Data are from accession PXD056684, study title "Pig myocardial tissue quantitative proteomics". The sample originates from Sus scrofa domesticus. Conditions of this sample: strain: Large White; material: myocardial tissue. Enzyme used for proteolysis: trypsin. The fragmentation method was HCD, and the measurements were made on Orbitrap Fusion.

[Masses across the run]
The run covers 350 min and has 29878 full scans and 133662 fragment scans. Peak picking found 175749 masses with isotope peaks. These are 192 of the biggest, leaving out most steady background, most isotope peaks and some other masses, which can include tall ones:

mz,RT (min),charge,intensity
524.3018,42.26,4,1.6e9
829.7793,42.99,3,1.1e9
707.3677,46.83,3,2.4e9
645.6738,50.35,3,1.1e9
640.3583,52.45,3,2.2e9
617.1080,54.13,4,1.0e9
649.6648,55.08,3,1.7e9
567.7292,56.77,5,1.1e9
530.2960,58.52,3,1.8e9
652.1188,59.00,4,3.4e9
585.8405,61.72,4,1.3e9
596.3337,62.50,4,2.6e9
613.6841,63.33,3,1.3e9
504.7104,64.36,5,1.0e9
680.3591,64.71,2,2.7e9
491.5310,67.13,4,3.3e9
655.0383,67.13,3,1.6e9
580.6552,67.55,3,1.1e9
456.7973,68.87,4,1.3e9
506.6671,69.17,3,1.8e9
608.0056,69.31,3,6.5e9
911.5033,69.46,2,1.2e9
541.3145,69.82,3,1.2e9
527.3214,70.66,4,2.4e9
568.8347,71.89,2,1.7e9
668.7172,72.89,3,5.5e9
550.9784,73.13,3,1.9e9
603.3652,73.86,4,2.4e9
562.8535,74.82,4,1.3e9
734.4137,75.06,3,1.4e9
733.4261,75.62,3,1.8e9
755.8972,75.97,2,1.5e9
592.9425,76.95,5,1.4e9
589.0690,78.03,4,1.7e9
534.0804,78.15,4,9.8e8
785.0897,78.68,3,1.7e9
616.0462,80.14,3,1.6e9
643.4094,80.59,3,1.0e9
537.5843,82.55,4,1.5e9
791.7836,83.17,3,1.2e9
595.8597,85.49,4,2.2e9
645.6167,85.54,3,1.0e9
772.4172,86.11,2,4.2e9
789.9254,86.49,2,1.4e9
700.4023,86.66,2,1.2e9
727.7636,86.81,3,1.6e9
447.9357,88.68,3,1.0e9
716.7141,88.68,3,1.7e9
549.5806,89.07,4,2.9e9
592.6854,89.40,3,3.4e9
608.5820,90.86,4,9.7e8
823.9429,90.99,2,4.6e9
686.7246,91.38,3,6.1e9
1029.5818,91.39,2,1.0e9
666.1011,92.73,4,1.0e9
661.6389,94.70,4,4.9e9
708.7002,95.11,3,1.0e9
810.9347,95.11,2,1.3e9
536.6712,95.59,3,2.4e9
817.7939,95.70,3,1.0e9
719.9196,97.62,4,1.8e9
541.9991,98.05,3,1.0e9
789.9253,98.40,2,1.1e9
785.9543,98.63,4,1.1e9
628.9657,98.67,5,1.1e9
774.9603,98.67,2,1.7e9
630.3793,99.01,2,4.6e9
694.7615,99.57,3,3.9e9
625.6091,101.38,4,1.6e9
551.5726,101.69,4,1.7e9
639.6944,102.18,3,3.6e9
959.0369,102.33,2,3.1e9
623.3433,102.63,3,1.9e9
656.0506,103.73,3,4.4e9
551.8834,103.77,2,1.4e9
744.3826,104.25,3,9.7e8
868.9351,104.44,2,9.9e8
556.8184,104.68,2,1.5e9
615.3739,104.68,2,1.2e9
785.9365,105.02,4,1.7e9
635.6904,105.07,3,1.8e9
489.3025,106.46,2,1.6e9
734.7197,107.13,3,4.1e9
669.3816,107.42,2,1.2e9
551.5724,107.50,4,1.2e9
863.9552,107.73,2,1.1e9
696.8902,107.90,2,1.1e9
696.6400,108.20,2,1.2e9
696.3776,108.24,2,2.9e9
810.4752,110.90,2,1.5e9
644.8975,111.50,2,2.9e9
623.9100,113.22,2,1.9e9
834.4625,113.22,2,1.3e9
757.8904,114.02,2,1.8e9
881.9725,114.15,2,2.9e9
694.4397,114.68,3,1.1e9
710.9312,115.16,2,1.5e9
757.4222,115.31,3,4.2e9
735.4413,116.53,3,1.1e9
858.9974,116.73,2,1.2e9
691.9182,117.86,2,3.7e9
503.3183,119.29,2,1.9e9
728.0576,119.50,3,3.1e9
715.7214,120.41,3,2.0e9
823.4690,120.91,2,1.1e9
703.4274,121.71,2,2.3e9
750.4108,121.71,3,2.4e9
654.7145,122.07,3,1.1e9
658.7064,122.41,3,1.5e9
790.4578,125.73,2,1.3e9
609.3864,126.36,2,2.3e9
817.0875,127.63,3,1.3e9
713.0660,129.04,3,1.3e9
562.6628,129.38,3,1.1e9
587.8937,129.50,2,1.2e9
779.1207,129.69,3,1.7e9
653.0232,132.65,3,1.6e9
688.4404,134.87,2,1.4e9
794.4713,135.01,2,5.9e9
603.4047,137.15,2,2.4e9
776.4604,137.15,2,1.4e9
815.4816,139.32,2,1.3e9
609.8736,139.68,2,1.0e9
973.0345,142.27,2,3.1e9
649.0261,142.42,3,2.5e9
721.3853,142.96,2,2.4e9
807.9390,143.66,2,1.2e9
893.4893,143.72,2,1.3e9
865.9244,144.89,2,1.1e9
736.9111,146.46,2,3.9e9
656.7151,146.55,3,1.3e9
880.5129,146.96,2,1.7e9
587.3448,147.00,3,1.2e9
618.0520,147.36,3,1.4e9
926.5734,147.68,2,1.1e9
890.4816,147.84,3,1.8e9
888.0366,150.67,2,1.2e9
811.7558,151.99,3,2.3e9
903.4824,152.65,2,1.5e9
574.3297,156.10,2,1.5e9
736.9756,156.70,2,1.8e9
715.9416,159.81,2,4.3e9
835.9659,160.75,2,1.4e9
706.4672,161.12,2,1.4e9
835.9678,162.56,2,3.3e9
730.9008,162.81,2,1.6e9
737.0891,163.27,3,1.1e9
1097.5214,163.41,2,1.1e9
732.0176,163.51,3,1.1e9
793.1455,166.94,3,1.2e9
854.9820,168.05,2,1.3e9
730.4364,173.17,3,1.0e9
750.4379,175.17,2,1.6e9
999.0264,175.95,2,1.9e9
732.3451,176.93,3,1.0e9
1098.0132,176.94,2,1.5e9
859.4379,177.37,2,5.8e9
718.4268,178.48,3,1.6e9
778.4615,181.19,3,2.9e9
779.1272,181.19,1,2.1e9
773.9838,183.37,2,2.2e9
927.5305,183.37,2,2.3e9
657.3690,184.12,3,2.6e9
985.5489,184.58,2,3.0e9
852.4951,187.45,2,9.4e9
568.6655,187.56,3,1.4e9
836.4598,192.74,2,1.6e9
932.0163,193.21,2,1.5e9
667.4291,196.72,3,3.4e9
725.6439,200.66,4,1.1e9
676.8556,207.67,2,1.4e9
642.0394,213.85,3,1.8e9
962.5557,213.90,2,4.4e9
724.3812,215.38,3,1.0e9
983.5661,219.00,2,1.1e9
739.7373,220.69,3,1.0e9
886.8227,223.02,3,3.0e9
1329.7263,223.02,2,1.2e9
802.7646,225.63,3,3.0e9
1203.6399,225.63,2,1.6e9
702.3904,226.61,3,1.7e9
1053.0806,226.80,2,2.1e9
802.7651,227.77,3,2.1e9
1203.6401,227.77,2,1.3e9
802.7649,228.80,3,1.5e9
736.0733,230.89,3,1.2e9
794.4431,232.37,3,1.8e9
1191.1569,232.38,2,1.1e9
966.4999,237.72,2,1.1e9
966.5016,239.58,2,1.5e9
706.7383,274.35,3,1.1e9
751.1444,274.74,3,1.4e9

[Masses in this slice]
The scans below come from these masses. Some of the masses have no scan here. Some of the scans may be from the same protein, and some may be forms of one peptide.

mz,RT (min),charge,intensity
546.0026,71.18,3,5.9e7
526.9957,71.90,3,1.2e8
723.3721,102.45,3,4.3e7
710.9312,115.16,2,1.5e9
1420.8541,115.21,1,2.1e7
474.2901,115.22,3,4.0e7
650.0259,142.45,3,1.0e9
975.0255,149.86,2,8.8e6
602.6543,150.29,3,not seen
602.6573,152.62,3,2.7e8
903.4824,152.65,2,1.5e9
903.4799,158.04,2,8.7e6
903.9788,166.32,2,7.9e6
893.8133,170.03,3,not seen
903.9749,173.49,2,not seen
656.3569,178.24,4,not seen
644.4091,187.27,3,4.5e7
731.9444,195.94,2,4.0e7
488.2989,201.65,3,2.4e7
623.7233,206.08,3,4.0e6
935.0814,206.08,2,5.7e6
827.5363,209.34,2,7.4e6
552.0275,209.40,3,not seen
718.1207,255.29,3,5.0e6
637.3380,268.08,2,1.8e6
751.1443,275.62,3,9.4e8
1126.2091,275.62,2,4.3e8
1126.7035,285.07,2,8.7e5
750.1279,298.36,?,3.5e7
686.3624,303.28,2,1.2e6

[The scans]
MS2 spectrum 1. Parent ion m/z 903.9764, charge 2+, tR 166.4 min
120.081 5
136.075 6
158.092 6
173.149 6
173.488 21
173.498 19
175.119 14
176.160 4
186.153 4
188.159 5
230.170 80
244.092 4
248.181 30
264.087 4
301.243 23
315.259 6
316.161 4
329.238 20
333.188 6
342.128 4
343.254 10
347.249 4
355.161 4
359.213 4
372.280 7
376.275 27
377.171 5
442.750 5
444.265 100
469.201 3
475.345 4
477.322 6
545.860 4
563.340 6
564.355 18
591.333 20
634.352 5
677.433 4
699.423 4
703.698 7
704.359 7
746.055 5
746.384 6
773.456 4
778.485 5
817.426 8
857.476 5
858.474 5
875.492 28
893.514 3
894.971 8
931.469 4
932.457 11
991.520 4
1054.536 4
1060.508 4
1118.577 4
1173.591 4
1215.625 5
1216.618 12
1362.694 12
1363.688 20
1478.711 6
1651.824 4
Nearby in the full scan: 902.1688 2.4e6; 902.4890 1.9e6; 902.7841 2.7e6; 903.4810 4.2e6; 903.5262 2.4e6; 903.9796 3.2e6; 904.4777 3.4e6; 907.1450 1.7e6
Interpreted peaks:
- b2, 444.27
- tag ion, 230.17
- y8, 875.49
- a1, 301.24
- b1, 329.24
- b3, 591.33
- y12, 1363.69
- y1, 175.12
- y11, 1216.62
- b6, 932.46
- b5, 817.43
- prec-H2O++, 894.97
- y3, 333.19
- y13, 1478.71
- a3, 563.34
- y1-NH3, 158.09
- y8-NH3, 858.47
- immonium F, 120.08
- y8-H2O, 857.48
- y6, 634.35
- b7, 1060.51
- int DQ, 244.09
- int PQ(+0.98)D, 342.13
- b8, 1173.59
- y3-NH3, 316.16
Leading candidate: (+229.16)-VDFPQ(+0.98)DQLSTLTGR, high, 85%; or anything else, very low, 15%

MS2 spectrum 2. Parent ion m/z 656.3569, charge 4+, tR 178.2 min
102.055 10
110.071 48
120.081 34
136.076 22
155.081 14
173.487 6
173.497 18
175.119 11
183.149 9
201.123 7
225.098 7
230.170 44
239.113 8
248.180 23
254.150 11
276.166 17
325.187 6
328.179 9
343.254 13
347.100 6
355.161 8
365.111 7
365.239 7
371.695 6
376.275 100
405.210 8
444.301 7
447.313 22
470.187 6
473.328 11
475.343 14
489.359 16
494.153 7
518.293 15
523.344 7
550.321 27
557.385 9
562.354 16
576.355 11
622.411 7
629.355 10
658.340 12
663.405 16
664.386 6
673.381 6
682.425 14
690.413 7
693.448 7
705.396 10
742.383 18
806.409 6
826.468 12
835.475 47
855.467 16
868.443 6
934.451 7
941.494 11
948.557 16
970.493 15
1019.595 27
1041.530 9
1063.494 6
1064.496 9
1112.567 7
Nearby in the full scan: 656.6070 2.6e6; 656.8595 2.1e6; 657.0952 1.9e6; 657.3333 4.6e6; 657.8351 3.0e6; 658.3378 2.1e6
Interpreted peaks:
- immonium H, 110.07
- b5, 835.48
- tag ion, 230.17
- b7, 1019.60
- immonium Y, 136.08
- y6, 742.38
- y2, 276.17
- b6, 948.56
- y7, 855.47
- y8, 970.49
- y4, 518.29
- b1, 343.25
- int PGV, 254.15
- y1, 175.12
- b9++, 629.36
- immonium E, 102.06
- y5++, 328.18
- b3, 557.39
- y9, 1041.53
- y3, 405.21
- b2, 444.30
- y10, 1112.57
- y6++, 371.70
- int PGVA, 325.19
Leading candidate: (+229.16)-LTLYDIAHTPGVAADLSHIETR, very high, 99%

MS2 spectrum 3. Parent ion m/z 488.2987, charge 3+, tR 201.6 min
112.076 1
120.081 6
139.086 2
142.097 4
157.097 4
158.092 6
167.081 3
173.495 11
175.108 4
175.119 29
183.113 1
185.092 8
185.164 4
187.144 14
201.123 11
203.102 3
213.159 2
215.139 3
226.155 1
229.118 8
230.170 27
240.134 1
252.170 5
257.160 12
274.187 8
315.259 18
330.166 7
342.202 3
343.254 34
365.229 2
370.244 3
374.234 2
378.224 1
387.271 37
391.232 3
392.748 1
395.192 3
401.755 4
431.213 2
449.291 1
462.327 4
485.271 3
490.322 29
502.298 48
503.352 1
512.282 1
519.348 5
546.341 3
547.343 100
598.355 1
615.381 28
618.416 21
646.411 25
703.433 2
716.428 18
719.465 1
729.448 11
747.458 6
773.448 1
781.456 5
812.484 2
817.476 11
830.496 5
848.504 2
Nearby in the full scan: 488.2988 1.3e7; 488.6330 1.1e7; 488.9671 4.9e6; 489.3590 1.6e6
Interpreted peaks:
- b3, 547.34
- y4, 502.30
- y3, 387.27
- b1, 343.25
- b2, 490.32
- y1, 175.12
- y5, 615.38
- tag ion, 230.17
- b4, 646.41
- a4, 618.42
- a1, 315.26
- y6, 716.43
- int TL-CO, 187.14
- y2-NH3, 257.16
- int VT, 201.12
- y7, 817.48
- b5-H2O, 729.45
- y2, 274.19
- int LD, 229.12
- int TT-H2O, 185.09
- int TLD, 330.17
- y1-NH3, 158.09
- b5, 747.46
- immonium F, 120.08
- b6-H2O, 830.50
- a3, 519.35
- int TT-CO, 175.11
- int GV, 157.10
- a2, 462.33
- int IV-CO, 185.16
- y4-NH3, 485.27
- int LDI, 342.20
- int TL, 215.14
- y3-NH3, 370.24
- int TT, 203.10
- int IV, 213.16
- int TTLD, 431.21
- b6, 848.50
- y5-NH3, 598.36
- int VT-H2O, 183.11
- a5, 719.47
Leading candidate: (+229.16)-IFGVTTLDIVR, very high, 99%

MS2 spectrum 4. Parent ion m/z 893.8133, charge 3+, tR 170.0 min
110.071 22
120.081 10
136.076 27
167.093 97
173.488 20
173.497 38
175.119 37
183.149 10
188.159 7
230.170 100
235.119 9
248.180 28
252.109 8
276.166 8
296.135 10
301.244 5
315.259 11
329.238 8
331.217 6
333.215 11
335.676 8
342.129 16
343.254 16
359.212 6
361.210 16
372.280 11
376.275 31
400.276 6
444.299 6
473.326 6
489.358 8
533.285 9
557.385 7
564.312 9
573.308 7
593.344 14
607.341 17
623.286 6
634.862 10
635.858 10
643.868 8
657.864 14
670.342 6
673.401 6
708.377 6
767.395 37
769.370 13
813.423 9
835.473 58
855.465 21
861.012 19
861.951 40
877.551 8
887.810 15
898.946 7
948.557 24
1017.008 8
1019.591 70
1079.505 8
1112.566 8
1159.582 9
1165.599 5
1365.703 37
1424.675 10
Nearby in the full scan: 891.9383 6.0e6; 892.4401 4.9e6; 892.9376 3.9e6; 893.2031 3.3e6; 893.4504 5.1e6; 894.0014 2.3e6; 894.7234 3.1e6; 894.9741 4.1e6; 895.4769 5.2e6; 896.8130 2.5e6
Compared with scan 2, the neutral mass is about 57.02 Da heavier. The peaks in common include that scan's b3, b5, b6, b7, y1, y2, y7 and y10. Moved by the same mass, divided by the ion's charge: scan 2's b9++ to 657.86.
Interpreted peaks:
- tag ion, 230.17
- b7, 1019.59
- b5, 835.47
- y1, 175.12
- y13, 1365.70
- immonium Y, 136.08
- b6, 948.56
- immonium H, 110.07
- y7, 855.47
- b8++, 607.34
- b1, 343.25
- prec-H2O+++, 887.81
- b9++, 657.86
- a1, 315.26
- y2, 276.17
- y10, 1112.57
- b3, 557.39
- b2, 444.30
Leading candidate: (+229.16)-LTLYDIAH(+57.02)TPGVAADLSHIETR, high, 90%

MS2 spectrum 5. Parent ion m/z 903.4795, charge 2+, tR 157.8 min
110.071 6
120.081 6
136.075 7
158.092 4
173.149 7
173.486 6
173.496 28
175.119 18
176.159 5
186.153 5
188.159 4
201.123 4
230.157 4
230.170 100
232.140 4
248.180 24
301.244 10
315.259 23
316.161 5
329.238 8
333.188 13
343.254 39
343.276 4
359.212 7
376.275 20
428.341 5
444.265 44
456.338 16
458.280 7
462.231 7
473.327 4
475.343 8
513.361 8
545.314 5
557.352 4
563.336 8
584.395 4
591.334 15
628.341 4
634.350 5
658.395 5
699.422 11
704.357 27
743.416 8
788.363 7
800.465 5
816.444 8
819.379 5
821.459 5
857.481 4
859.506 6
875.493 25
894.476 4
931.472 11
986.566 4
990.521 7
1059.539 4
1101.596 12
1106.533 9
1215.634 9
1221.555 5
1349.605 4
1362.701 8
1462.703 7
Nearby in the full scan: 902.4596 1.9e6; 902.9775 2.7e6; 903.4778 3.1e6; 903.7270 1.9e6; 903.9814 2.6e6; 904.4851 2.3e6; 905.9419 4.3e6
Compared with scan 1, the neutral mass is about 0.99 Da lighter. Shared peaks include that scan's b1, b2, b3, y1, y3, y6 and y8. Moved by the same mass: that scan's b5 to 816.44, b6 to 931.47, b7 to 1059.54, y11 to 1215.63, y12 to 1362.70.
Interpreted peaks:
- tag ion, 230.17
- b2, 444.27
- y8, 875.49
- y1, 175.12
- b3, 591.33
- y3, 333.19
- b6, 931.47
- a1, 301.24
- y11, 1215.63
- y12, 1362.70
- b5, 816.44
- a3, 563.34
- b1, 329.24
- y9, 990.52
- immonium F, 120.08
- y6, 634.35
- y3-NH3, 316.16
- y1-NH3, 158.09
- y8-H2O, 857.48
- prec-H2O++, 894.48
- y2, 232.14
- b7, 1059.54
Leading candidate: (+229.16)-VDFPQDQLSTLTGR, very high, 98%
Apparently also in the isolation window: (+229.16)-ILGADTSVDLEETGR (2+), giving b2 456.34, y4 462.23, b3 513.36, b4 584.40, b5 699.42, y6 704.36, b6 800.47, y7 819.38, b8 986.57, b9 1101.60, y10 1106.53, y11 1221.56, y14 1462.70

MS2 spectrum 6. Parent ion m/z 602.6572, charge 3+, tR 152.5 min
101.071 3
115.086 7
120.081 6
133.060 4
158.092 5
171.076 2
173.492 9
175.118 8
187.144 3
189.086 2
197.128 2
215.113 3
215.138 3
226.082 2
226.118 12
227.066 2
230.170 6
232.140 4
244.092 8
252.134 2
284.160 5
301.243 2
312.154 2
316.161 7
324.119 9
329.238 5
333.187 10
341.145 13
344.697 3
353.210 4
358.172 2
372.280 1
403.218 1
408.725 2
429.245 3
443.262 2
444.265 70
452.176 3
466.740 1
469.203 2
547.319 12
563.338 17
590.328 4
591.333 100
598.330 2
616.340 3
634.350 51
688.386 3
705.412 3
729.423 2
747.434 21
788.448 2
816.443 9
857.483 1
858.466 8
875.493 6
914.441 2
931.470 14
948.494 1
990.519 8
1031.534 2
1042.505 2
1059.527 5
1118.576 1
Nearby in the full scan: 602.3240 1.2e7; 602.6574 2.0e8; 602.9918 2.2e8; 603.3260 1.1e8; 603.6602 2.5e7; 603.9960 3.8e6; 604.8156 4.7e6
The same neutral mass as scan 5, at another charge, but 5 min earlier. Recurring here: that scan's b6, b7, y1, y2, y3, y6, y8 and y9.
Interpreted peaks:
- b3, 591.33
- b2, 444.27
- y6, 634.35
- y7, 747.43
- a3, 563.34
- b6, 931.47
- int PQD, 341.15
- y5, 547.32
- int PQ, 226.12
- y3, 333.19
- b5, 816.44
- y9, 990.52
- y1, 175.12
- y8-NH3, 858.47
- int QD, 244.09
- y3-NH3, 316.16
- y8, 875.49
- tag ion, 230.17
- immonium F, 120.08
- y1-NH3, 158.09
- b1, 329.24
- b7, 1059.53
- y2, 232.14
- y6-H2O, 616.34
- y2-NH3, 215.11
- int TL-CO, 187.14
- b4, 688.39
- immonium Q, 101.07
- int TL, 215.14
- y4-NH3, 429.25
- b6-NH3, 914.44
- a5, 788.45
- a1, 301.24
- y7-H2O, 729.42
- int TL-H2O, 197.13
- int PQDQ, 469.20
- int ST, 189.09
- int ST-H2O, 171.08
- b7-NH3, 1042.51
- a7, 1031.53
- int STLT, 403.22
- y8-H2O, 857.48
- y10, 1118.58
Leading candidate: (+229.16)-VDFPQDQLSTLTGR, very high, 99%

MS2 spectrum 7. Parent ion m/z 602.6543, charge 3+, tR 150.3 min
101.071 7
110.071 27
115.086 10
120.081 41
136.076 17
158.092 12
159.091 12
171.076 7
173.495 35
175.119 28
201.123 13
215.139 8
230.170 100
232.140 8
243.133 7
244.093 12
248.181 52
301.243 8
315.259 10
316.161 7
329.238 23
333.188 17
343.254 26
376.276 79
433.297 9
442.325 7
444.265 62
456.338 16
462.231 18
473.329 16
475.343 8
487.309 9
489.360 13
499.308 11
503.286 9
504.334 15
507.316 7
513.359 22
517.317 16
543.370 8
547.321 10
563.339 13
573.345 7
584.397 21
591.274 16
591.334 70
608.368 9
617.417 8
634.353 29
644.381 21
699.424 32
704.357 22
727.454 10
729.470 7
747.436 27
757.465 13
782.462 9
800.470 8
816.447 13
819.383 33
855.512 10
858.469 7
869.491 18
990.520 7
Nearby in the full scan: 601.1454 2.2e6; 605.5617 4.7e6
The same neutral mass as scan 5, at another charge, but 8 min earlier. Recurring here: scan 5's b2, b3, b5, y1, y2, y3, y6 and y9.
Interpreted peaks:
- tag ion, 230.17
- b3, 591.33
- b2, 444.27
- immonium F, 120.08
- y6, 634.35
- y1, 175.12
- y7, 747.44
- b1, 329.24
- y3, 333.19
- b5, 816.45
- a3, 563.34
- y1-NH3, 158.09
- y5, 547.32
- y2, 232.14
- a1, 301.24
- immonium Q, 101.07
- y9, 990.52
- y3-NH3, 316.16
- y8-NH3, 858.47
Leading candidate: (+229.16)-VDFPQDQLSTLTGR, high, 90%
Apparently also in the isolation window: (+229.16)-ILGADTSVDLEETGR (3+), giving b2 456.34, y4 462.23, b3 513.36, b4 584.40, y5 591.27, b5 699.42, y6 704.36, b6 800.47, y7 819.38

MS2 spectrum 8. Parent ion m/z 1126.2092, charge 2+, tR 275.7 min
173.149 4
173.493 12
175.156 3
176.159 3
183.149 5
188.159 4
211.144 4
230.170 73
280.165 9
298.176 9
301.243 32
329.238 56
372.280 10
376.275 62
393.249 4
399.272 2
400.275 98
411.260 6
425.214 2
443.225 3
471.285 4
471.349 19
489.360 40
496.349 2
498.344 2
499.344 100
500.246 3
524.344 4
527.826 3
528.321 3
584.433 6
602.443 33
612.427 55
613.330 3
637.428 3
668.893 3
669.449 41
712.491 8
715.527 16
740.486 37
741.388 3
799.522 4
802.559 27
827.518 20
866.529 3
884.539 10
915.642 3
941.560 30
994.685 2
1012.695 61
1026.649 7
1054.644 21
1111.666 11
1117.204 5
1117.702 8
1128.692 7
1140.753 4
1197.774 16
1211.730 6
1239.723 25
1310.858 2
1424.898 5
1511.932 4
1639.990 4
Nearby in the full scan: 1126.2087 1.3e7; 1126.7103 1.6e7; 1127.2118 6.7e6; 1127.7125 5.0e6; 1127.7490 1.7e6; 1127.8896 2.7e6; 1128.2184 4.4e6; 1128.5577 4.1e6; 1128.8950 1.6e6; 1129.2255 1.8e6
Interpreted peaks:
- b3, 499.34
- b2, 400.28
- tag ion, 230.17
- y1, 376.28
- y7, 1012.70
- b1, 329.24
- b4, 612.43
- b5, 669.45
- y2, 489.36
- b6, 740.49
- y3, 602.44
- a1, 301.24
- b9, 941.56
- y5, 802.56
- b12, 1239.72
- b10, 1054.64
- b7, 827.52
- a3, 471.35
- y4, 715.53
- y9, 1197.77
- b11, 1111.67
- a2, 372.28
- b8, 884.54
- int PLS, 298.18
- int PLS-H2O, 280.17
- a6, 712.49
- prec-NH3++, 1117.70
- a10, 1026.65
- a12, 1211.73
- y3-H2O, 584.43
- int PLSL, 411.26
- int PL-CO, 183.15
- prec-H2O++, 1117.20
- y12, 1424.90
- int PLSLL, 524.34
- int PL, 211.14
- a7, 799.52
- y8, 1140.75
- y13, 1511.93
- y15, 1639.99
- b8-H2O, 866.53
- y6, 915.64
- int PLSLLL, 637.43
- y7-H2O, 994.69
- y10, 1310.86
Leading candidate: (+229.16)-VAVLGASGGIGQPLSLLLK(+229.16), very high, 99%

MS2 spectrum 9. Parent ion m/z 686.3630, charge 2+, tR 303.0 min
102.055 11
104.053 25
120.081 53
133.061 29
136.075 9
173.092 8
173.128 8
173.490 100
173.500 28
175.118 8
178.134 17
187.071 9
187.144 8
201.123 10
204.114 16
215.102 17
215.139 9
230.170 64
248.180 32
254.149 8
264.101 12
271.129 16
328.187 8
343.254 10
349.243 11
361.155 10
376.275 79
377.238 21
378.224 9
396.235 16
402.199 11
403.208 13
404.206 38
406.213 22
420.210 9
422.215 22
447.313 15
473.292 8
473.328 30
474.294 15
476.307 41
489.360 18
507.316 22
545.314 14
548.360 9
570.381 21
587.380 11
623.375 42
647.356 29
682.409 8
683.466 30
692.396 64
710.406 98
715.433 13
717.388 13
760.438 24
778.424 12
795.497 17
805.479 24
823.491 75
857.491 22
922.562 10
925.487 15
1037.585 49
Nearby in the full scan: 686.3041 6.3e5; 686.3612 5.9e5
Interpreted peaks:
- b4, 710.41
- b5, 823.49
- tag ion, 230.17
- b4-H2O, 692.40
- immonium F, 120.08
- b7, 1037.59
- b3, 623.38
- b2, 476.31
- y1, 133.06
- immonium M, 104.05
- b5-H2O, 805.48
- b1, 377.24
- a5, 795.50
- y2, 264.10
- a1, 349.24
- b6, 922.56
- a4, 682.41
- int LVD, 328.19
Leading candidate: (+229.16)-FVFSLVDAMN, very high, 99%

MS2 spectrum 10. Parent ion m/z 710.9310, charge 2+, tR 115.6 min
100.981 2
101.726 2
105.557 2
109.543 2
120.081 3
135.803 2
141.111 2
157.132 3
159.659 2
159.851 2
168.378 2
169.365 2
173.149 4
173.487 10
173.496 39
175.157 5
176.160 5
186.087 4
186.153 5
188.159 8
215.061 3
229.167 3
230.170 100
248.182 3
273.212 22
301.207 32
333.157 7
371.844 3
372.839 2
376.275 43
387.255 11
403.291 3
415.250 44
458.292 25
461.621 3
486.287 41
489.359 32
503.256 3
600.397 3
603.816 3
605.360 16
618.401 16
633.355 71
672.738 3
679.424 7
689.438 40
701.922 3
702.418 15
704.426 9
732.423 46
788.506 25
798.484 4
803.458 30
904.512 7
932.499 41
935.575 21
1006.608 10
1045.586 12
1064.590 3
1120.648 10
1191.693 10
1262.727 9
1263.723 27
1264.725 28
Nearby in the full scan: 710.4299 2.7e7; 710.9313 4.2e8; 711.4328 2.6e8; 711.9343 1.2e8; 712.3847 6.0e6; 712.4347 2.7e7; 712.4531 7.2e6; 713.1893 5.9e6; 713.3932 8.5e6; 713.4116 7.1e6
Interpreted peaks:
- tag ion, 230.17
- b4, 633.36
- b5, 732.42
- b2, 415.25
- y1, 376.28
- b3, 486.29
- b7, 932.50
- y4, 689.44
- b1, 301.21
- y2, 489.36
- b6, 803.46
- a3, 458.29
- y5, 788.51
- a1, 273.21
- y6, 935.58
- y3, 618.40
- a4, 605.36
- prec-NH3++, 702.42
- b8, 1045.59
- a2, 387.26
- y8, 1120.65
- y7, 1006.61
- a5, 704.43
- a7, 904.51
- int NAF, 333.16
- int NA, 186.09
- immonium F, 120.08
- prec-H2O++, 701.92
Leading candidate: (+229.16)-ANAFVAELK(+229.16), very high, 99%

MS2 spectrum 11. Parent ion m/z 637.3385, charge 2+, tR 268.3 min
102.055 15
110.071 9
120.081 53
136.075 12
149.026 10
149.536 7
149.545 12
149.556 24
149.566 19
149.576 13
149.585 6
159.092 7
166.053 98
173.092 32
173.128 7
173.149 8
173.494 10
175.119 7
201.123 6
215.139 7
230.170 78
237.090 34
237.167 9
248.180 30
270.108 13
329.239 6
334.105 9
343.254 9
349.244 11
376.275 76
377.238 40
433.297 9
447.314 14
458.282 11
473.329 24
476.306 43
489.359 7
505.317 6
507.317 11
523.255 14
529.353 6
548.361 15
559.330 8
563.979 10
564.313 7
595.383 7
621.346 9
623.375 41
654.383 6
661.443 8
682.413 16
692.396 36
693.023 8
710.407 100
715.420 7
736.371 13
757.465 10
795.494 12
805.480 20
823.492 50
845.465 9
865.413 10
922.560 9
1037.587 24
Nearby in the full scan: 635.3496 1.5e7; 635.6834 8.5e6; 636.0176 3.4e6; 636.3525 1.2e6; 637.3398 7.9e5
Relative to scan 9, this peptide measures about 98.05 Da lighter. The peaks in common include that scan's b1, b2, b3, b4, b5, b6 and b7. Shifted by that mass: that scan's y2 to 166.05 (y1 here).
Interpreted peaks:
- b4, 710.41
- y1, 166.05
- tag ion, 230.17
- immonium F, 120.08
- b5, 823.49
- b2, 476.31
- b3, 623.38
- b1, 377.24
- b4-H2O, 692.40
- y2, 237.09
- y2-CH4SO, 173.09
- b7, 1037.59
- b5-H2O, 805.48
- a4, 682.41
- y1-CH4SO, 102.06
- a5, 795.49
- a1, 349.24
- y3-H2O, 334.11
- b6, 922.56
- int SL-CO, 173.13
- a3, 595.38
- int SL, 201.12
Leading candidate: (+229.16)-FVFSLVDAM(+15.99), very high, 99%

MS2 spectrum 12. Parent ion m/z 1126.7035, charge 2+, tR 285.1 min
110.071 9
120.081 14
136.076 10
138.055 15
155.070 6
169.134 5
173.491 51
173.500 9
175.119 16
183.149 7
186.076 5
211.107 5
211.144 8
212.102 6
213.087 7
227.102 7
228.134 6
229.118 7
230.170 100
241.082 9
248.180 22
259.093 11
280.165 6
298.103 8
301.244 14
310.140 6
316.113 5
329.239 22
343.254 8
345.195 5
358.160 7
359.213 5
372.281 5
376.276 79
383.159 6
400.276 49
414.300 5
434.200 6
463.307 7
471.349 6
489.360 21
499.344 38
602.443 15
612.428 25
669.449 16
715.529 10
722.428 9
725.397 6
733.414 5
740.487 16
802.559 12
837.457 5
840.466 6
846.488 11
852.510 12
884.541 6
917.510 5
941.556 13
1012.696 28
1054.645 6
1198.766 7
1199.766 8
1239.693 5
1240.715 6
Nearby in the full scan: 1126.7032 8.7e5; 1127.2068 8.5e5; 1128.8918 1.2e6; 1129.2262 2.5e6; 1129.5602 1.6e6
Compared with scan 8, the neutral mass is about 0.99 Da heavier. The peaks in common include scan 8's b9, b10, y1, y2, y3, y4, y5 and y7. Shifted by that mass: that scan's b12 to 1240.72, y9 to 1198.77.
Interpreted peaks:
- tag ion, 230.17
- y1, 376.28
- b2, 400.28
- b3, 499.34
- y7, 1012.70
- b4, 612.43
- b1, 329.24
- y2, 489.36
- b5, 669.45
- b6, 740.49
- y3, 602.44
- a1, 301.24
- b9, 941.56
- y5, 802.56
- y4, 715.53
- y9 isotope, 1199.77
- int PL, 211.14
- int Q(+0.98)P, 227.10
- y9, 1198.77
- int PL-CO, 183.15
- b8, 884.54
- int GGI, 228.13
- b10, 1054.65
- a3, 471.35
- b12, 1240.72
- a2, 372.28
Leading candidate: (+229.16)-VAVLGASGGIGQ(+0.98)PLSLLLK(+229.16), high, 95%

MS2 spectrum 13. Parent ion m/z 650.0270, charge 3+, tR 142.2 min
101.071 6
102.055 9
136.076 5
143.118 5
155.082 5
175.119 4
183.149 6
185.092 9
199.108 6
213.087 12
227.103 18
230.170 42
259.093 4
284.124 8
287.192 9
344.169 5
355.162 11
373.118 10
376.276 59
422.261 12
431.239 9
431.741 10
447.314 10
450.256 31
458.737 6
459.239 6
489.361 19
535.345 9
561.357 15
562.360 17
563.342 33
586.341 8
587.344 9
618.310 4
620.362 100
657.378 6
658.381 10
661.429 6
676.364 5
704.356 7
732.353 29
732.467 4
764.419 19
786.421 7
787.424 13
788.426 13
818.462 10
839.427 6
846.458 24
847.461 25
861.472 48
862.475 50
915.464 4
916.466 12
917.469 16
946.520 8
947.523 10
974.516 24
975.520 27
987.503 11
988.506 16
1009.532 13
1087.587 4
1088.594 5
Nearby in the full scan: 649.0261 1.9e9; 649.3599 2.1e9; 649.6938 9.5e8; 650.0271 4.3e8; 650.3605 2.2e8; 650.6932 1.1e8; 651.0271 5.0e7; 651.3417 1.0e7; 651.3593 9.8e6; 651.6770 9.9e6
Interpreted peaks:
- b4, 620.36
- y1, 376.28
- y5 isotope, 862.48
- y5, 861.47
- tag ion, 230.17
- b3, 563.34
- b2, 450.26
- b7 isotope, 975.52
- b6 isotope, 847.46
- b7, 974.52
- b6, 846.46
- y4, 764.42
- y2, 489.36
- int PE, 227.10
- int PD, 213.09
- a2, 422.26
- int PEQ, 355.16
- int PDC(+57.02), 373.12
- a6, 818.46
- y5++ isotope, 431.74
- a3, 535.35
- y5++, 431.24
- immonium E, 102.06
- b1, 287.19
- int PD-CO, 185.09
- int GPE, 284.12
- a7, 946.52
- int PE-CO, 199.11
- immonium Q, 101.07
- immonium Y, 136.08
- int GP, 155.08
Leading candidate: (+229.16)-GYLGPEQLPDC(+57.02)LK(+229.16), very high, 99%
Apparently also in the isolation window: (+229.16)-LQDAEEAVEAVNAK(+229.16) (3+), giving y2 447.31, y3 561.36, b3 586.34, b4 657.38, b5 786.42, b6 915.46

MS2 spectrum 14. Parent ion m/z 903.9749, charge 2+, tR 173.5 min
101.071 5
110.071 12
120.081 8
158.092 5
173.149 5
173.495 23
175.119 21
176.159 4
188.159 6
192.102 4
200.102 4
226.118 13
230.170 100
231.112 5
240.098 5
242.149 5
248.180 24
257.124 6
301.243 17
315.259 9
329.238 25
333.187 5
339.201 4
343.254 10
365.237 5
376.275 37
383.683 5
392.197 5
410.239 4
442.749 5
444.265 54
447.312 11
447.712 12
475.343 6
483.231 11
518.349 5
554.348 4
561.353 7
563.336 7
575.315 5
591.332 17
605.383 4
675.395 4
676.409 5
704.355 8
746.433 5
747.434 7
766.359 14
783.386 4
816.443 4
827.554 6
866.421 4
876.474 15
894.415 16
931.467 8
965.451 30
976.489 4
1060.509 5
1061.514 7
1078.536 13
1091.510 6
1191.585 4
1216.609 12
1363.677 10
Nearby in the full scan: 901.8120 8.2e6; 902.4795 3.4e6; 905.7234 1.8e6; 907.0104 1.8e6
The same precursor as scan 1, but 7 min later. A modification may sit on another residue here, which would move the fragments between the two sites. Recurring here: scan 1's b1, b2, b3, b7, y1, y3, y11 and y12.
Interpreted peaks:
- tag ion, 230.17
- b2, 444.27
- b1, 329.24
- y1, 175.12
- a1, 301.24
- b3, 591.33
- y8, 876.47
- y11, 1216.61
- y12, 1363.68
- b6, 931.47
- immonium F, 120.08
- y7, 747.43
- a3, 563.34
- y1-NH3, 158.09
- immonium Q, 101.07
- b7, 1060.51
- y3, 333.19
- b5, 816.44
Leading candidate: (+229.16)-VDFPQDQ(+0.98)LSTLTGR, very high, 99%

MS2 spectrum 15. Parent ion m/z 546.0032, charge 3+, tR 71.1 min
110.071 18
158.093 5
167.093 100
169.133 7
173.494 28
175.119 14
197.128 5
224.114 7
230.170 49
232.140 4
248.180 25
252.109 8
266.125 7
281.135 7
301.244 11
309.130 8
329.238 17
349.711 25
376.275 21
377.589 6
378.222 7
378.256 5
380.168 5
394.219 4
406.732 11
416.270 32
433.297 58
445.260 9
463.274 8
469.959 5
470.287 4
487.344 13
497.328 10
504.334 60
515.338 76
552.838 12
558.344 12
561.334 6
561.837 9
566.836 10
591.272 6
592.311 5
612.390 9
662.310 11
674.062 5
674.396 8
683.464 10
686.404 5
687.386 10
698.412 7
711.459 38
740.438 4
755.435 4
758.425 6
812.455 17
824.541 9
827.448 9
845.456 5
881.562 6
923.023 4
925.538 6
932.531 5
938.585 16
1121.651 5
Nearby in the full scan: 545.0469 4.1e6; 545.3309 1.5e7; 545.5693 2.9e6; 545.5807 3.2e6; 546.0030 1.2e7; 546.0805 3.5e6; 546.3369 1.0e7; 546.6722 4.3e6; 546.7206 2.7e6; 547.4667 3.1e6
Interpreted peaks:
- b3, 515.34
- y3, 504.33
- y2, 433.30
- tag ion, 230.17
- b5, 711.46
- b2, 416.27
- y4++, 349.71
- y1, 376.28
- immonium H, 110.07
- b1, 329.24
- y6, 812.46
- b8, 938.59
- a3, 487.34
- y6++, 406.73
- a1, 301.24
- b9++, 566.84
- b3-H2O, 497.33
- a5, 683.46
- b4, 612.39
- b6, 824.54
- y7++, 463.27
- int GH(+57.02), 252.11
- int GGH(+57.02), 309.13
- int VP-CO, 169.13
- int H(+57.02)A, 266.13
- int GH(+57.02)-CO, 224.11
- y5++, 378.22
- y4, 698.41
- y7, 925.54
- y9++, 561.33
- b7, 881.56
- int GGH(+57.02)A, 380.17
- int VP, 197.13
- y9, 1121.65
- y5, 755.44
Leading candidate: (+229.16)-VSVPVIGGH(+57.02)AGK(+229.16), high, 90%

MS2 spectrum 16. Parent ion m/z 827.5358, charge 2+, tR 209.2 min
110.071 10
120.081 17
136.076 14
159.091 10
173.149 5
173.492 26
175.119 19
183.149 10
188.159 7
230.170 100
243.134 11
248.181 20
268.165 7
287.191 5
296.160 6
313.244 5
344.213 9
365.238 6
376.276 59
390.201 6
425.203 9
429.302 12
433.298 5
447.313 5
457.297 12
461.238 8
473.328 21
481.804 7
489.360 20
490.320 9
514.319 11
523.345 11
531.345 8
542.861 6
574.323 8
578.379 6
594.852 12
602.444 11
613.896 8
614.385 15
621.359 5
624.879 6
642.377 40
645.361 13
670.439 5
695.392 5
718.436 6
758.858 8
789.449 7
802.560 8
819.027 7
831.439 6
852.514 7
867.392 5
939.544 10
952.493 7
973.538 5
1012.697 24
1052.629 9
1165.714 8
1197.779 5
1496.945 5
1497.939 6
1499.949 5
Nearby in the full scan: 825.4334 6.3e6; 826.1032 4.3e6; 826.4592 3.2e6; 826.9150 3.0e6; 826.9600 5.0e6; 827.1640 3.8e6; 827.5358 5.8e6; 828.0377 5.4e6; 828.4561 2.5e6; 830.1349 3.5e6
Compared with scan 8, the neutral mass is about 597.35 Da lighter. The peaks in common include that scan's y1, y2, y3, y5, y7 and y9. Moved by the same mass: scan 8's b8 to 287.19 (b1 here), b9 to 344.21 (b2 here), b10 to 457.30 (b3 here), b11 to 514.32 (b4 here), b12 to 642.38 (b5 here).
Interpreted peaks:
- tag ion, 230.17
- y1, 376.28
- b5, 642.38
- y7, 1012.70
- y2, 489.36
- a5, 614.39
- b3, 457.30
- a3, 429.30
- b4, 514.32
- y3, 602.44
- b8, 939.54
- b2, 344.21
- b9, 1052.63
- y5, 802.56
- b10, 1165.71
- prec-NH3++, 819.03
- b7, 852.51
- b1, 287.19
- y9, 1197.78
Leading candidate: (+229.16)-GGIGQPLSLLLK(+229.16), very high, 99%

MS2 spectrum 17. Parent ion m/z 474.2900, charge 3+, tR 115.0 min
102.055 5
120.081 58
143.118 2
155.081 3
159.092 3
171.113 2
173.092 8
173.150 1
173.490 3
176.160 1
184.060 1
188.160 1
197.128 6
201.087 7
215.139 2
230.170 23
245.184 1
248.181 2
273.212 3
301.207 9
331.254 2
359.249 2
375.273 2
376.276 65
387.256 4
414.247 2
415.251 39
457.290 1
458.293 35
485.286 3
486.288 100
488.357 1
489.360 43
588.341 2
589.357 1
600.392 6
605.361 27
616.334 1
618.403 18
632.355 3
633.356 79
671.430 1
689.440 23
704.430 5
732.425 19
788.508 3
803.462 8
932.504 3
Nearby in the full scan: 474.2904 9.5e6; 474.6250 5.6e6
Same neutral mass as scan 10, in a different charge state. Recurring here: scan 10's b5, b6, b7, y1, y2, y3, y4 and y5.
Interpreted peaks:
- b3, 486.29
- b4, 633.36
- y1, 376.28
- immonium F, 120.08
- y2, 489.36
- b2, 415.25
- a3, 458.29
- a4, 605.36
- y4, 689.44
- tag ion, 230.17
- b5, 732.43
- y3, 618.40
- b1, 301.21
- b6, 803.46
- int AE-CO, 173.09
- int AE, 201.09
- y3-H2O, 600.39
- immonium E, 102.06
- a5, 704.43
- a2, 387.26
- a1, 273.21
- y5, 788.51
- b7, 932.50
- int VA-CO, 143.12
- y1-NH3, 359.25
- int VA, 171.11
- y4-H2O, 671.43
- y2++, 245.18
- b4-NH3, 616.33
Leading candidate: (+229.16)-ANAFVAELK(+229.16), very high, 99%

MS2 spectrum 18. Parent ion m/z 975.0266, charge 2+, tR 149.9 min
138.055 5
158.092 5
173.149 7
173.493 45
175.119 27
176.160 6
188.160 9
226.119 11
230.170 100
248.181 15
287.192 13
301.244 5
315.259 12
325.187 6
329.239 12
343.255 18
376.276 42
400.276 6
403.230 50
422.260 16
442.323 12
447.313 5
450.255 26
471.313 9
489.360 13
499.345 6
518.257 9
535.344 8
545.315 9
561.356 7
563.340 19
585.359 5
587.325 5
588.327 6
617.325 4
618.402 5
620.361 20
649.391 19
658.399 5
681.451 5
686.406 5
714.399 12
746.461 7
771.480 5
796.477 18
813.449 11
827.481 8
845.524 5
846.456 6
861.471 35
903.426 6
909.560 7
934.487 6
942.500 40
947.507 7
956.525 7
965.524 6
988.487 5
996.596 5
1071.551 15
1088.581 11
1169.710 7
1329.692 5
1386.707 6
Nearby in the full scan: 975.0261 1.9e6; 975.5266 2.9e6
Relative to scan 13, the neutral mass is about 0.98 Da heavier. The peaks in common include that scan's b1, b2, b3, b4, b6, y1, y2 and y5.
Interpreted peaks:
- tag ion, 230.17
- y1, 376.28
- y5, 861.47
- b2, 450.26
- b4, 620.36
- b3, 563.34
- y3, 649.39
- a2, 422.26
- b8-NH3, 1071.55
- y2, 489.36
- b1, 287.19
- b8, 1088.58
- a3, 535.34
- y10, 1386.71
- b6, 846.46
- y9, 1329.69
Leading candidate: (+229.16)-GYLGPEQ(+0.98)LPDC(+57.02)LK(+229.16), high, 95%

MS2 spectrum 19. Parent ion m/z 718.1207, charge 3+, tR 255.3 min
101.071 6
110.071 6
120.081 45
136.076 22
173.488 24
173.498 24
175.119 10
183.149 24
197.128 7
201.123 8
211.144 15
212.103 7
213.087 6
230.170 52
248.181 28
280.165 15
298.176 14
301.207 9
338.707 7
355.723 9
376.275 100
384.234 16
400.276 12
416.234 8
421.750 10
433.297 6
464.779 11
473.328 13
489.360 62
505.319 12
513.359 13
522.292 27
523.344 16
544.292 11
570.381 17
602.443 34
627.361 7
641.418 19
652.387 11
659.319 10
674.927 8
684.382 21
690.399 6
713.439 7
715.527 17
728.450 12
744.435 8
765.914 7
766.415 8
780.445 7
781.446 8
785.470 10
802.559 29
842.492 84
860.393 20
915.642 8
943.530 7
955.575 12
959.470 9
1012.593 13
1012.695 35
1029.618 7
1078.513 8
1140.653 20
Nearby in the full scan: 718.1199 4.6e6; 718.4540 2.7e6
Compared with scan 8, the neutral mass is about 99.06 Da lighter. Shared peaks include scan 8's y1, y2, y3, y4, y5, y6 and y7. Shifted by that mass: that scan's b2 to 301.21 (b1 here), b3 to 400.28 (b2 here), b4 to 513.36 (b3 here), b5 to 570.38 (b4 here), b6 to 641.42 (b5 here).
Interpreted peaks:
- y1, 376.28
- b8, 842.49
- y2, 489.36
- tag ion, 230.17
- y7, 1012.70
- y3, 602.44
- y5, 802.56
- int PL-CO, 183.15
- b11, 1140.65
- b5, 641.42
- b4, 570.38
- y4, 715.53
- int PLS-H2O, 280.17
- int PL, 211.14
- int PLS, 298.18
- b10, 1012.59
- b3, 513.36
- b6, 728.45
- b9, 955.58
- b2, 400.28
- b7, 785.47
- b1, 301.21
- y6, 915.64
- int LS, 201.12
- immonium Q, 101.07
Leading candidate: (+229.16)-AVLGASGGIGQPLSLLLK(+229.16), very high, 99%

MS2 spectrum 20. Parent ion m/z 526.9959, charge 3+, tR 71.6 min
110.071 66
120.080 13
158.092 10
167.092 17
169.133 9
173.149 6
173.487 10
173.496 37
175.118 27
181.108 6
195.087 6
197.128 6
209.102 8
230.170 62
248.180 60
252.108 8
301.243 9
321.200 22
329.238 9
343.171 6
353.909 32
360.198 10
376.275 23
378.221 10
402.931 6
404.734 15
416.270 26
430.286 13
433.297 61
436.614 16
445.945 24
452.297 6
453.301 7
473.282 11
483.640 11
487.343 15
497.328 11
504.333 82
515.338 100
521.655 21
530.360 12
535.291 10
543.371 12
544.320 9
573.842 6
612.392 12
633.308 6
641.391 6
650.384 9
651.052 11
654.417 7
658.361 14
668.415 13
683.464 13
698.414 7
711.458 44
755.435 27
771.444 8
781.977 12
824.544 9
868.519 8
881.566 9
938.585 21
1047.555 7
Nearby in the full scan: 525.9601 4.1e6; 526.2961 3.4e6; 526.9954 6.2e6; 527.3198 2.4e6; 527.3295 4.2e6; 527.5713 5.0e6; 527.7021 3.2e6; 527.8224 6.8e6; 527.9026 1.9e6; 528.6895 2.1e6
Against scan 15, the neutral mass is about 57.02 Da lighter. The peaks in common include that scan's b4, b5, b6, b7, b8, y1, y2 and y3. Shifted by that mass, divided by the ion's charge: that scan's y4 to 641.39, y4++ to 321.20, y5 to 698.41, y6 to 755.44, y6++ to 378.22.
Interpreted peaks:
- b3, 515.34
- y3, 504.33
- immonium H, 110.07
- tag ion, 230.17
- y2, 433.30
- b5, 711.46
- y6, 755.44
- b2, 416.27
- y1, 376.28
- y4++, 321.20
- b8, 938.59
- int GH-CO, 167.09
- a3, 487.34
- a5, 683.46
- b4, 612.39
- b3-H2O, 497.33
- y6++, 378.22
- a1, 301.24
- b7, 881.57
- b1, 329.24
- b6, 824.54
- int VP-CO, 169.13
- int GGH, 252.11
- int HA, 209.10
- y7, 868.52
- y5, 698.41
- int VP, 197.13
- int GH, 195.09
- y4, 641.39
- b10++, 573.84
- int HA-CO, 181.11
Leading candidate: (+229.16)-VSVPVIGGHAGK(+229.16), very high, 99%
Apparently also in the isolation window: (+229.16)-K(+229.16)K(+229.16)DFELNALNAR (4+), giving y1 175.12, y3 360.20, y4 473.28, y5 544.32, y6 658.36, y7 771.44, y9 1047.56

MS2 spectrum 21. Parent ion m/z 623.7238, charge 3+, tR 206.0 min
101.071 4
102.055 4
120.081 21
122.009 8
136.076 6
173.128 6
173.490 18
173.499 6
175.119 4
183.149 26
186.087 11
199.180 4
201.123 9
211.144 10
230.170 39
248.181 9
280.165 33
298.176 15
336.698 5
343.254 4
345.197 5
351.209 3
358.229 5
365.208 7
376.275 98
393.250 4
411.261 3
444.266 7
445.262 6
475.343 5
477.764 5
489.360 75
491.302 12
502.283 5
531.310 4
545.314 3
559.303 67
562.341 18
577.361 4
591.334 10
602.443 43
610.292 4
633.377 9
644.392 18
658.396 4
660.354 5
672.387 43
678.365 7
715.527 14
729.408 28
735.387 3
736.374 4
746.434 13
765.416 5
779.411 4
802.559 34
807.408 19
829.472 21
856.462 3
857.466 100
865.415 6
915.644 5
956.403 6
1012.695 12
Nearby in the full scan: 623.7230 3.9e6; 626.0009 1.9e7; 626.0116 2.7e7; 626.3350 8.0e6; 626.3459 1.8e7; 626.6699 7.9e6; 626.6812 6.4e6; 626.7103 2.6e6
Compared with scan 16, the neutral mass is about 215.09 Da heavier. The peaks in common include scan 16's y1, y2, y3, y5 and y7. Moved by the same mass: scan 16's b1 to 502.28 (b4 here), b2 to 559.30 (b5 here), b3 to 672.39 (b6 here), b4 to 729.41 (b7 here), b5 to 857.47 (b8 here).
Interpreted peaks:
- b8, 857.47
- y1, 376.28
- y2, 489.36
- b5, 559.30
- y3, 602.44
- b6, 672.39
- tag ion, 230.17
- y5, 802.56
- int PLS-H2O, 280.17
- b7, 729.41
- int PL-CO, 183.15
- a8, 829.47
- a6, 644.39
- int PLS, 298.18
- y4, 715.53
- y7, 1012.70
- int GQ, 186.09
- int PL, 211.14
- int LS, 201.12
- b3, 445.26
- int LS-CO, 173.13
- b4, 502.28
- y6, 915.64
- b2, 358.23
- a5, 531.31
- immonium Q, 101.07
- int PLSL, 411.26
Leading candidate: (+229.16)-GASGGIGQPLSLLLK(+229.16), very high, 99%

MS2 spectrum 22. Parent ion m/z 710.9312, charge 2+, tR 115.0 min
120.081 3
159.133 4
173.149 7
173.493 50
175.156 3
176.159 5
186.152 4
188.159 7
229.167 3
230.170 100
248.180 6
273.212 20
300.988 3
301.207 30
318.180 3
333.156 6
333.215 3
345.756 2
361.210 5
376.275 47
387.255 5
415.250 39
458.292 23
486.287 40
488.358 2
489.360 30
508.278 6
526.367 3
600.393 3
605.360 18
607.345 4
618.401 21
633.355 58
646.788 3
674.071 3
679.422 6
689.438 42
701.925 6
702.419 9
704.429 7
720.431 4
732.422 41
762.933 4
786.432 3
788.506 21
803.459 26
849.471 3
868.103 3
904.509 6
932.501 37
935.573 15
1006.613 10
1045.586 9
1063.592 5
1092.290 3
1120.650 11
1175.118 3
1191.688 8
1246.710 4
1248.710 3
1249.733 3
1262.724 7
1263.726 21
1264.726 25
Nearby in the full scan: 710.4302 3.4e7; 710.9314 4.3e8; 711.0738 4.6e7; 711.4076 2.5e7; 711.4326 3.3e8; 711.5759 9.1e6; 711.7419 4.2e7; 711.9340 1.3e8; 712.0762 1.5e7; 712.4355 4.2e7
The same neutral mass as scan 17, at another charge and at about the same time. Recurring here: scan 17's b5, b6, b7, y1, y2, y3, y4 and y5.
Interpreted peaks:
- tag ion, 230.17
- b4, 633.36
- y1, 376.28
- y4, 689.44
- b5, 732.42
- b3, 486.29
- b2, 415.25
- b7, 932.50
- y2, 489.36
- b1, 301.21
- b6, 803.46
- a3, 458.29
- y5, 788.51
- y3, 618.40
- a1, 273.21
- a4, 605.36
- y6, 935.57
- y8, 1120.65
- y7, 1006.61
- prec-NH3++, 702.42
- b8, 1045.59
- a5, 704.43
- prec-H2O++, 701.93
- a7, 904.51
- int NAF, 333.16
- a2, 387.26
- immonium F, 120.08
- y3-H2O, 600.39
- int AFV, 318.18
- b6-NH3, 786.43
Leading candidate: (+229.16)-ANAFVAELK(+229.16), very high, 99%

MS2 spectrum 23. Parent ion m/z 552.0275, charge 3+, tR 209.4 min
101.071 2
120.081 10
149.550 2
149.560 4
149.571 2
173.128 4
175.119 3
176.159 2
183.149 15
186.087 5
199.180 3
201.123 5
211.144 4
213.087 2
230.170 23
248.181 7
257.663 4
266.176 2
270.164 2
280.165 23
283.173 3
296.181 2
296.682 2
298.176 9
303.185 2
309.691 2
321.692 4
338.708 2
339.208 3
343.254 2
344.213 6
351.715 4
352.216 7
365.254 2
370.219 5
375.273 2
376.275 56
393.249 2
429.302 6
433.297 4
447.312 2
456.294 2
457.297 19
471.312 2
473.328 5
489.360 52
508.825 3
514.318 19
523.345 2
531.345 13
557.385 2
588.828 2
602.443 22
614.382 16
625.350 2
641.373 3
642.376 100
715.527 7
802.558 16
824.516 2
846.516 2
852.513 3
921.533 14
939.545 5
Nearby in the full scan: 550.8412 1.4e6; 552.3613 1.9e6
Same neutral mass as scan 16, at another charge and at about the same time. Shared peaks include that scan's b4, b5, b7, b8, y1, y2, y3 and y5.
Interpreted peaks:
- b5, 642.38
- y1, 376.28
- y2, 489.36
- int PLS-H2O, 280.17
- tag ion, 230.17
- y3, 602.44
- b4, 514.32
- b3, 457.30
- y5, 802.56
- a5, 614.38
- int PL-CO, 183.15
- b8-H2O, 921.53
- int PLS, 298.18
- y4, 715.53
- b2, 344.21
- a3, 429.30
- int GQ, 186.09
- b8, 939.55
- int LS, 201.12
- int LS-CO, 173.13
- int PL, 211.14
- b7, 852.51
- a7, 824.52
- immonium Q, 101.07
- b5-NH3, 625.35
Leading candidate: (+229.16)-GGIGQPLSLLLK(+229.16), very high, 99%

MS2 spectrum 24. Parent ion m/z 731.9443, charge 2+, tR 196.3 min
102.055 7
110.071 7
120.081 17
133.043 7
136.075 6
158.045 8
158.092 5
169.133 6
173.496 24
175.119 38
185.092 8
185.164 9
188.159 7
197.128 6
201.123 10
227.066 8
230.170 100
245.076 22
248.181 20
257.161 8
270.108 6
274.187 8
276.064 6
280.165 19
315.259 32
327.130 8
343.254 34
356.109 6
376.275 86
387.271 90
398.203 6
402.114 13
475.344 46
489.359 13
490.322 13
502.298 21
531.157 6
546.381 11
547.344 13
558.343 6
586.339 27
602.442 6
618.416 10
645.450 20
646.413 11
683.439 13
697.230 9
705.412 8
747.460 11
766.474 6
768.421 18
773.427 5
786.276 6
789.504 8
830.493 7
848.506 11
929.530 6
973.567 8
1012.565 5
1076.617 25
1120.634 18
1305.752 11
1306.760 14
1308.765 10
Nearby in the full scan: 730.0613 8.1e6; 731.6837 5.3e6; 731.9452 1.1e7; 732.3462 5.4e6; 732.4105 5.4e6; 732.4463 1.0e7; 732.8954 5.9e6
Same neutral mass as scan 3, at another charge, but 5 min earlier. Recurring here: scan 3's b3, b4, b5, b6, y1, y2, y3 and y4.
Interpreted peaks:
- tag ion, 230.17
- y3, 387.27
- y1, 175.12
- b1, 343.25
- a1, 315.26
- b8, 1076.62
- y4, 502.30
- y10, 1120.63
- immonium F, 120.08
- b2, 490.32
- b3, 547.34
- b6, 848.51
- b4, 646.41
- b5, 747.46
- a4, 618.42
- y9, 973.57
- y2-NH3, 257.16
- y2, 274.19
- b6-H2O, 830.49
- y1-NH3, 158.09
Leading candidate: (+229.16)-IFGVTTLDIVR, very high, 99%

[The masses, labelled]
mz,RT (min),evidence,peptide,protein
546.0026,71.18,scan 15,(+229.16)-VSVPVIGGH(+57.02)AGK(+229.16),MDH2
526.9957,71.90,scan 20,(+229.16)-VSVPVIGGHAGK(+229.16),MDH2
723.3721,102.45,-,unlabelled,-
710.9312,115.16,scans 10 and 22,(+229.16)-ANAFVAELK(+229.16),MDH2
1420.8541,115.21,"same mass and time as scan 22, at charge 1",(+229.16)-ANAFVAELK(+229.16),MDH2
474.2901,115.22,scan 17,(+229.16)-ANAFVAELK(+229.16),MDH2
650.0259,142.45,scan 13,(+229.16)-GYLGPEQLPDC(+57.02)LK(+229.16),MDH2
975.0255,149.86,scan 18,(+229.16)-GYLGPEQ(+0.98)LPDC(+57.02)LK(+229.16),MDH2
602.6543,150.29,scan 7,(+229.16)-VDFPQDQLSTLTGR,MDH2
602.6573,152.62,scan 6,(+229.16)-VDFPQDQLSTLTGR,MDH2
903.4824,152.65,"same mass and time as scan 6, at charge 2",(+229.16)-VDFPQDQLSTLTGR,MDH2
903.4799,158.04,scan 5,(+229.16)-VDFPQDQLSTLTGR,MDH2
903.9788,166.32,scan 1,(+229.16)-VDFPQ(+0.98)DQLSTLTGR,MDH2
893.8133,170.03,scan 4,(+229.16)-LTLYDIAH(+57.02)TPGVAADLSHIETR,MDH2
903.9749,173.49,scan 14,(+229.16)-VDFPQDQ(+0.98)LSTLTGR,MDH2
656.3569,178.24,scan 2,(+229.16)-LTLYDIAHTPGVAADLSHIETR,MDH2
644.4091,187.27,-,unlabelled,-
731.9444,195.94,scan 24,(+229.16)-IFGVTTLDIVR,MDH2
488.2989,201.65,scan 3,(+229.16)-IFGVTTLDIVR,MDH2
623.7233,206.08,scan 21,(+229.16)-GASGGIGQPLSLLLK(+229.16),MDH2
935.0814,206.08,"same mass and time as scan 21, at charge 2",(+229.16)-GASGGIGQPLSLLLK(+229.16),MDH2
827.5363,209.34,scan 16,(+229.16)-GGIGQPLSLLLK(+229.16),MDH2
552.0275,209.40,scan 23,(+229.16)-GGIGQPLSLLLK(+229.16),MDH2
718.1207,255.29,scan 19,(+229.16)-AVLGASGGIGQPLSLLLK(+229.16),MDH2
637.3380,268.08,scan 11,(+229.16)-FVFSLVDAM(+15.99),MDH2
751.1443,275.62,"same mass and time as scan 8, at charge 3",(+229.16)-VAVLGASGGIGQPLSLLLK(+229.16),MDH2
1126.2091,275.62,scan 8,(+229.16)-VAVLGASGGIGQPLSLLLK(+229.16),MDH2
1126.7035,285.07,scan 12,(+229.16)-VAVLGASGGIGQ(+0.98)PLSLLLK(+229.16),MDH2
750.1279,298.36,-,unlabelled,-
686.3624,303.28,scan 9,(+229.16)-FVFSLVDAMN,MDH2

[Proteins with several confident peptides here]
- Scans 1, 2, 3, 4, 5, 6, 7, 8, 9, 10, 11, 12, 13, 14, 15, 16, 17, 18, 19, 20, 21, 22, 23 and 24: 12 peptides of Malate dehydrogenase, mitochondrial (MDH2, P00346). These scans cover residues 27-45, 53-74, 79-91, 166-185, 192-203, 216-229 and 258-267 of its 338 residues.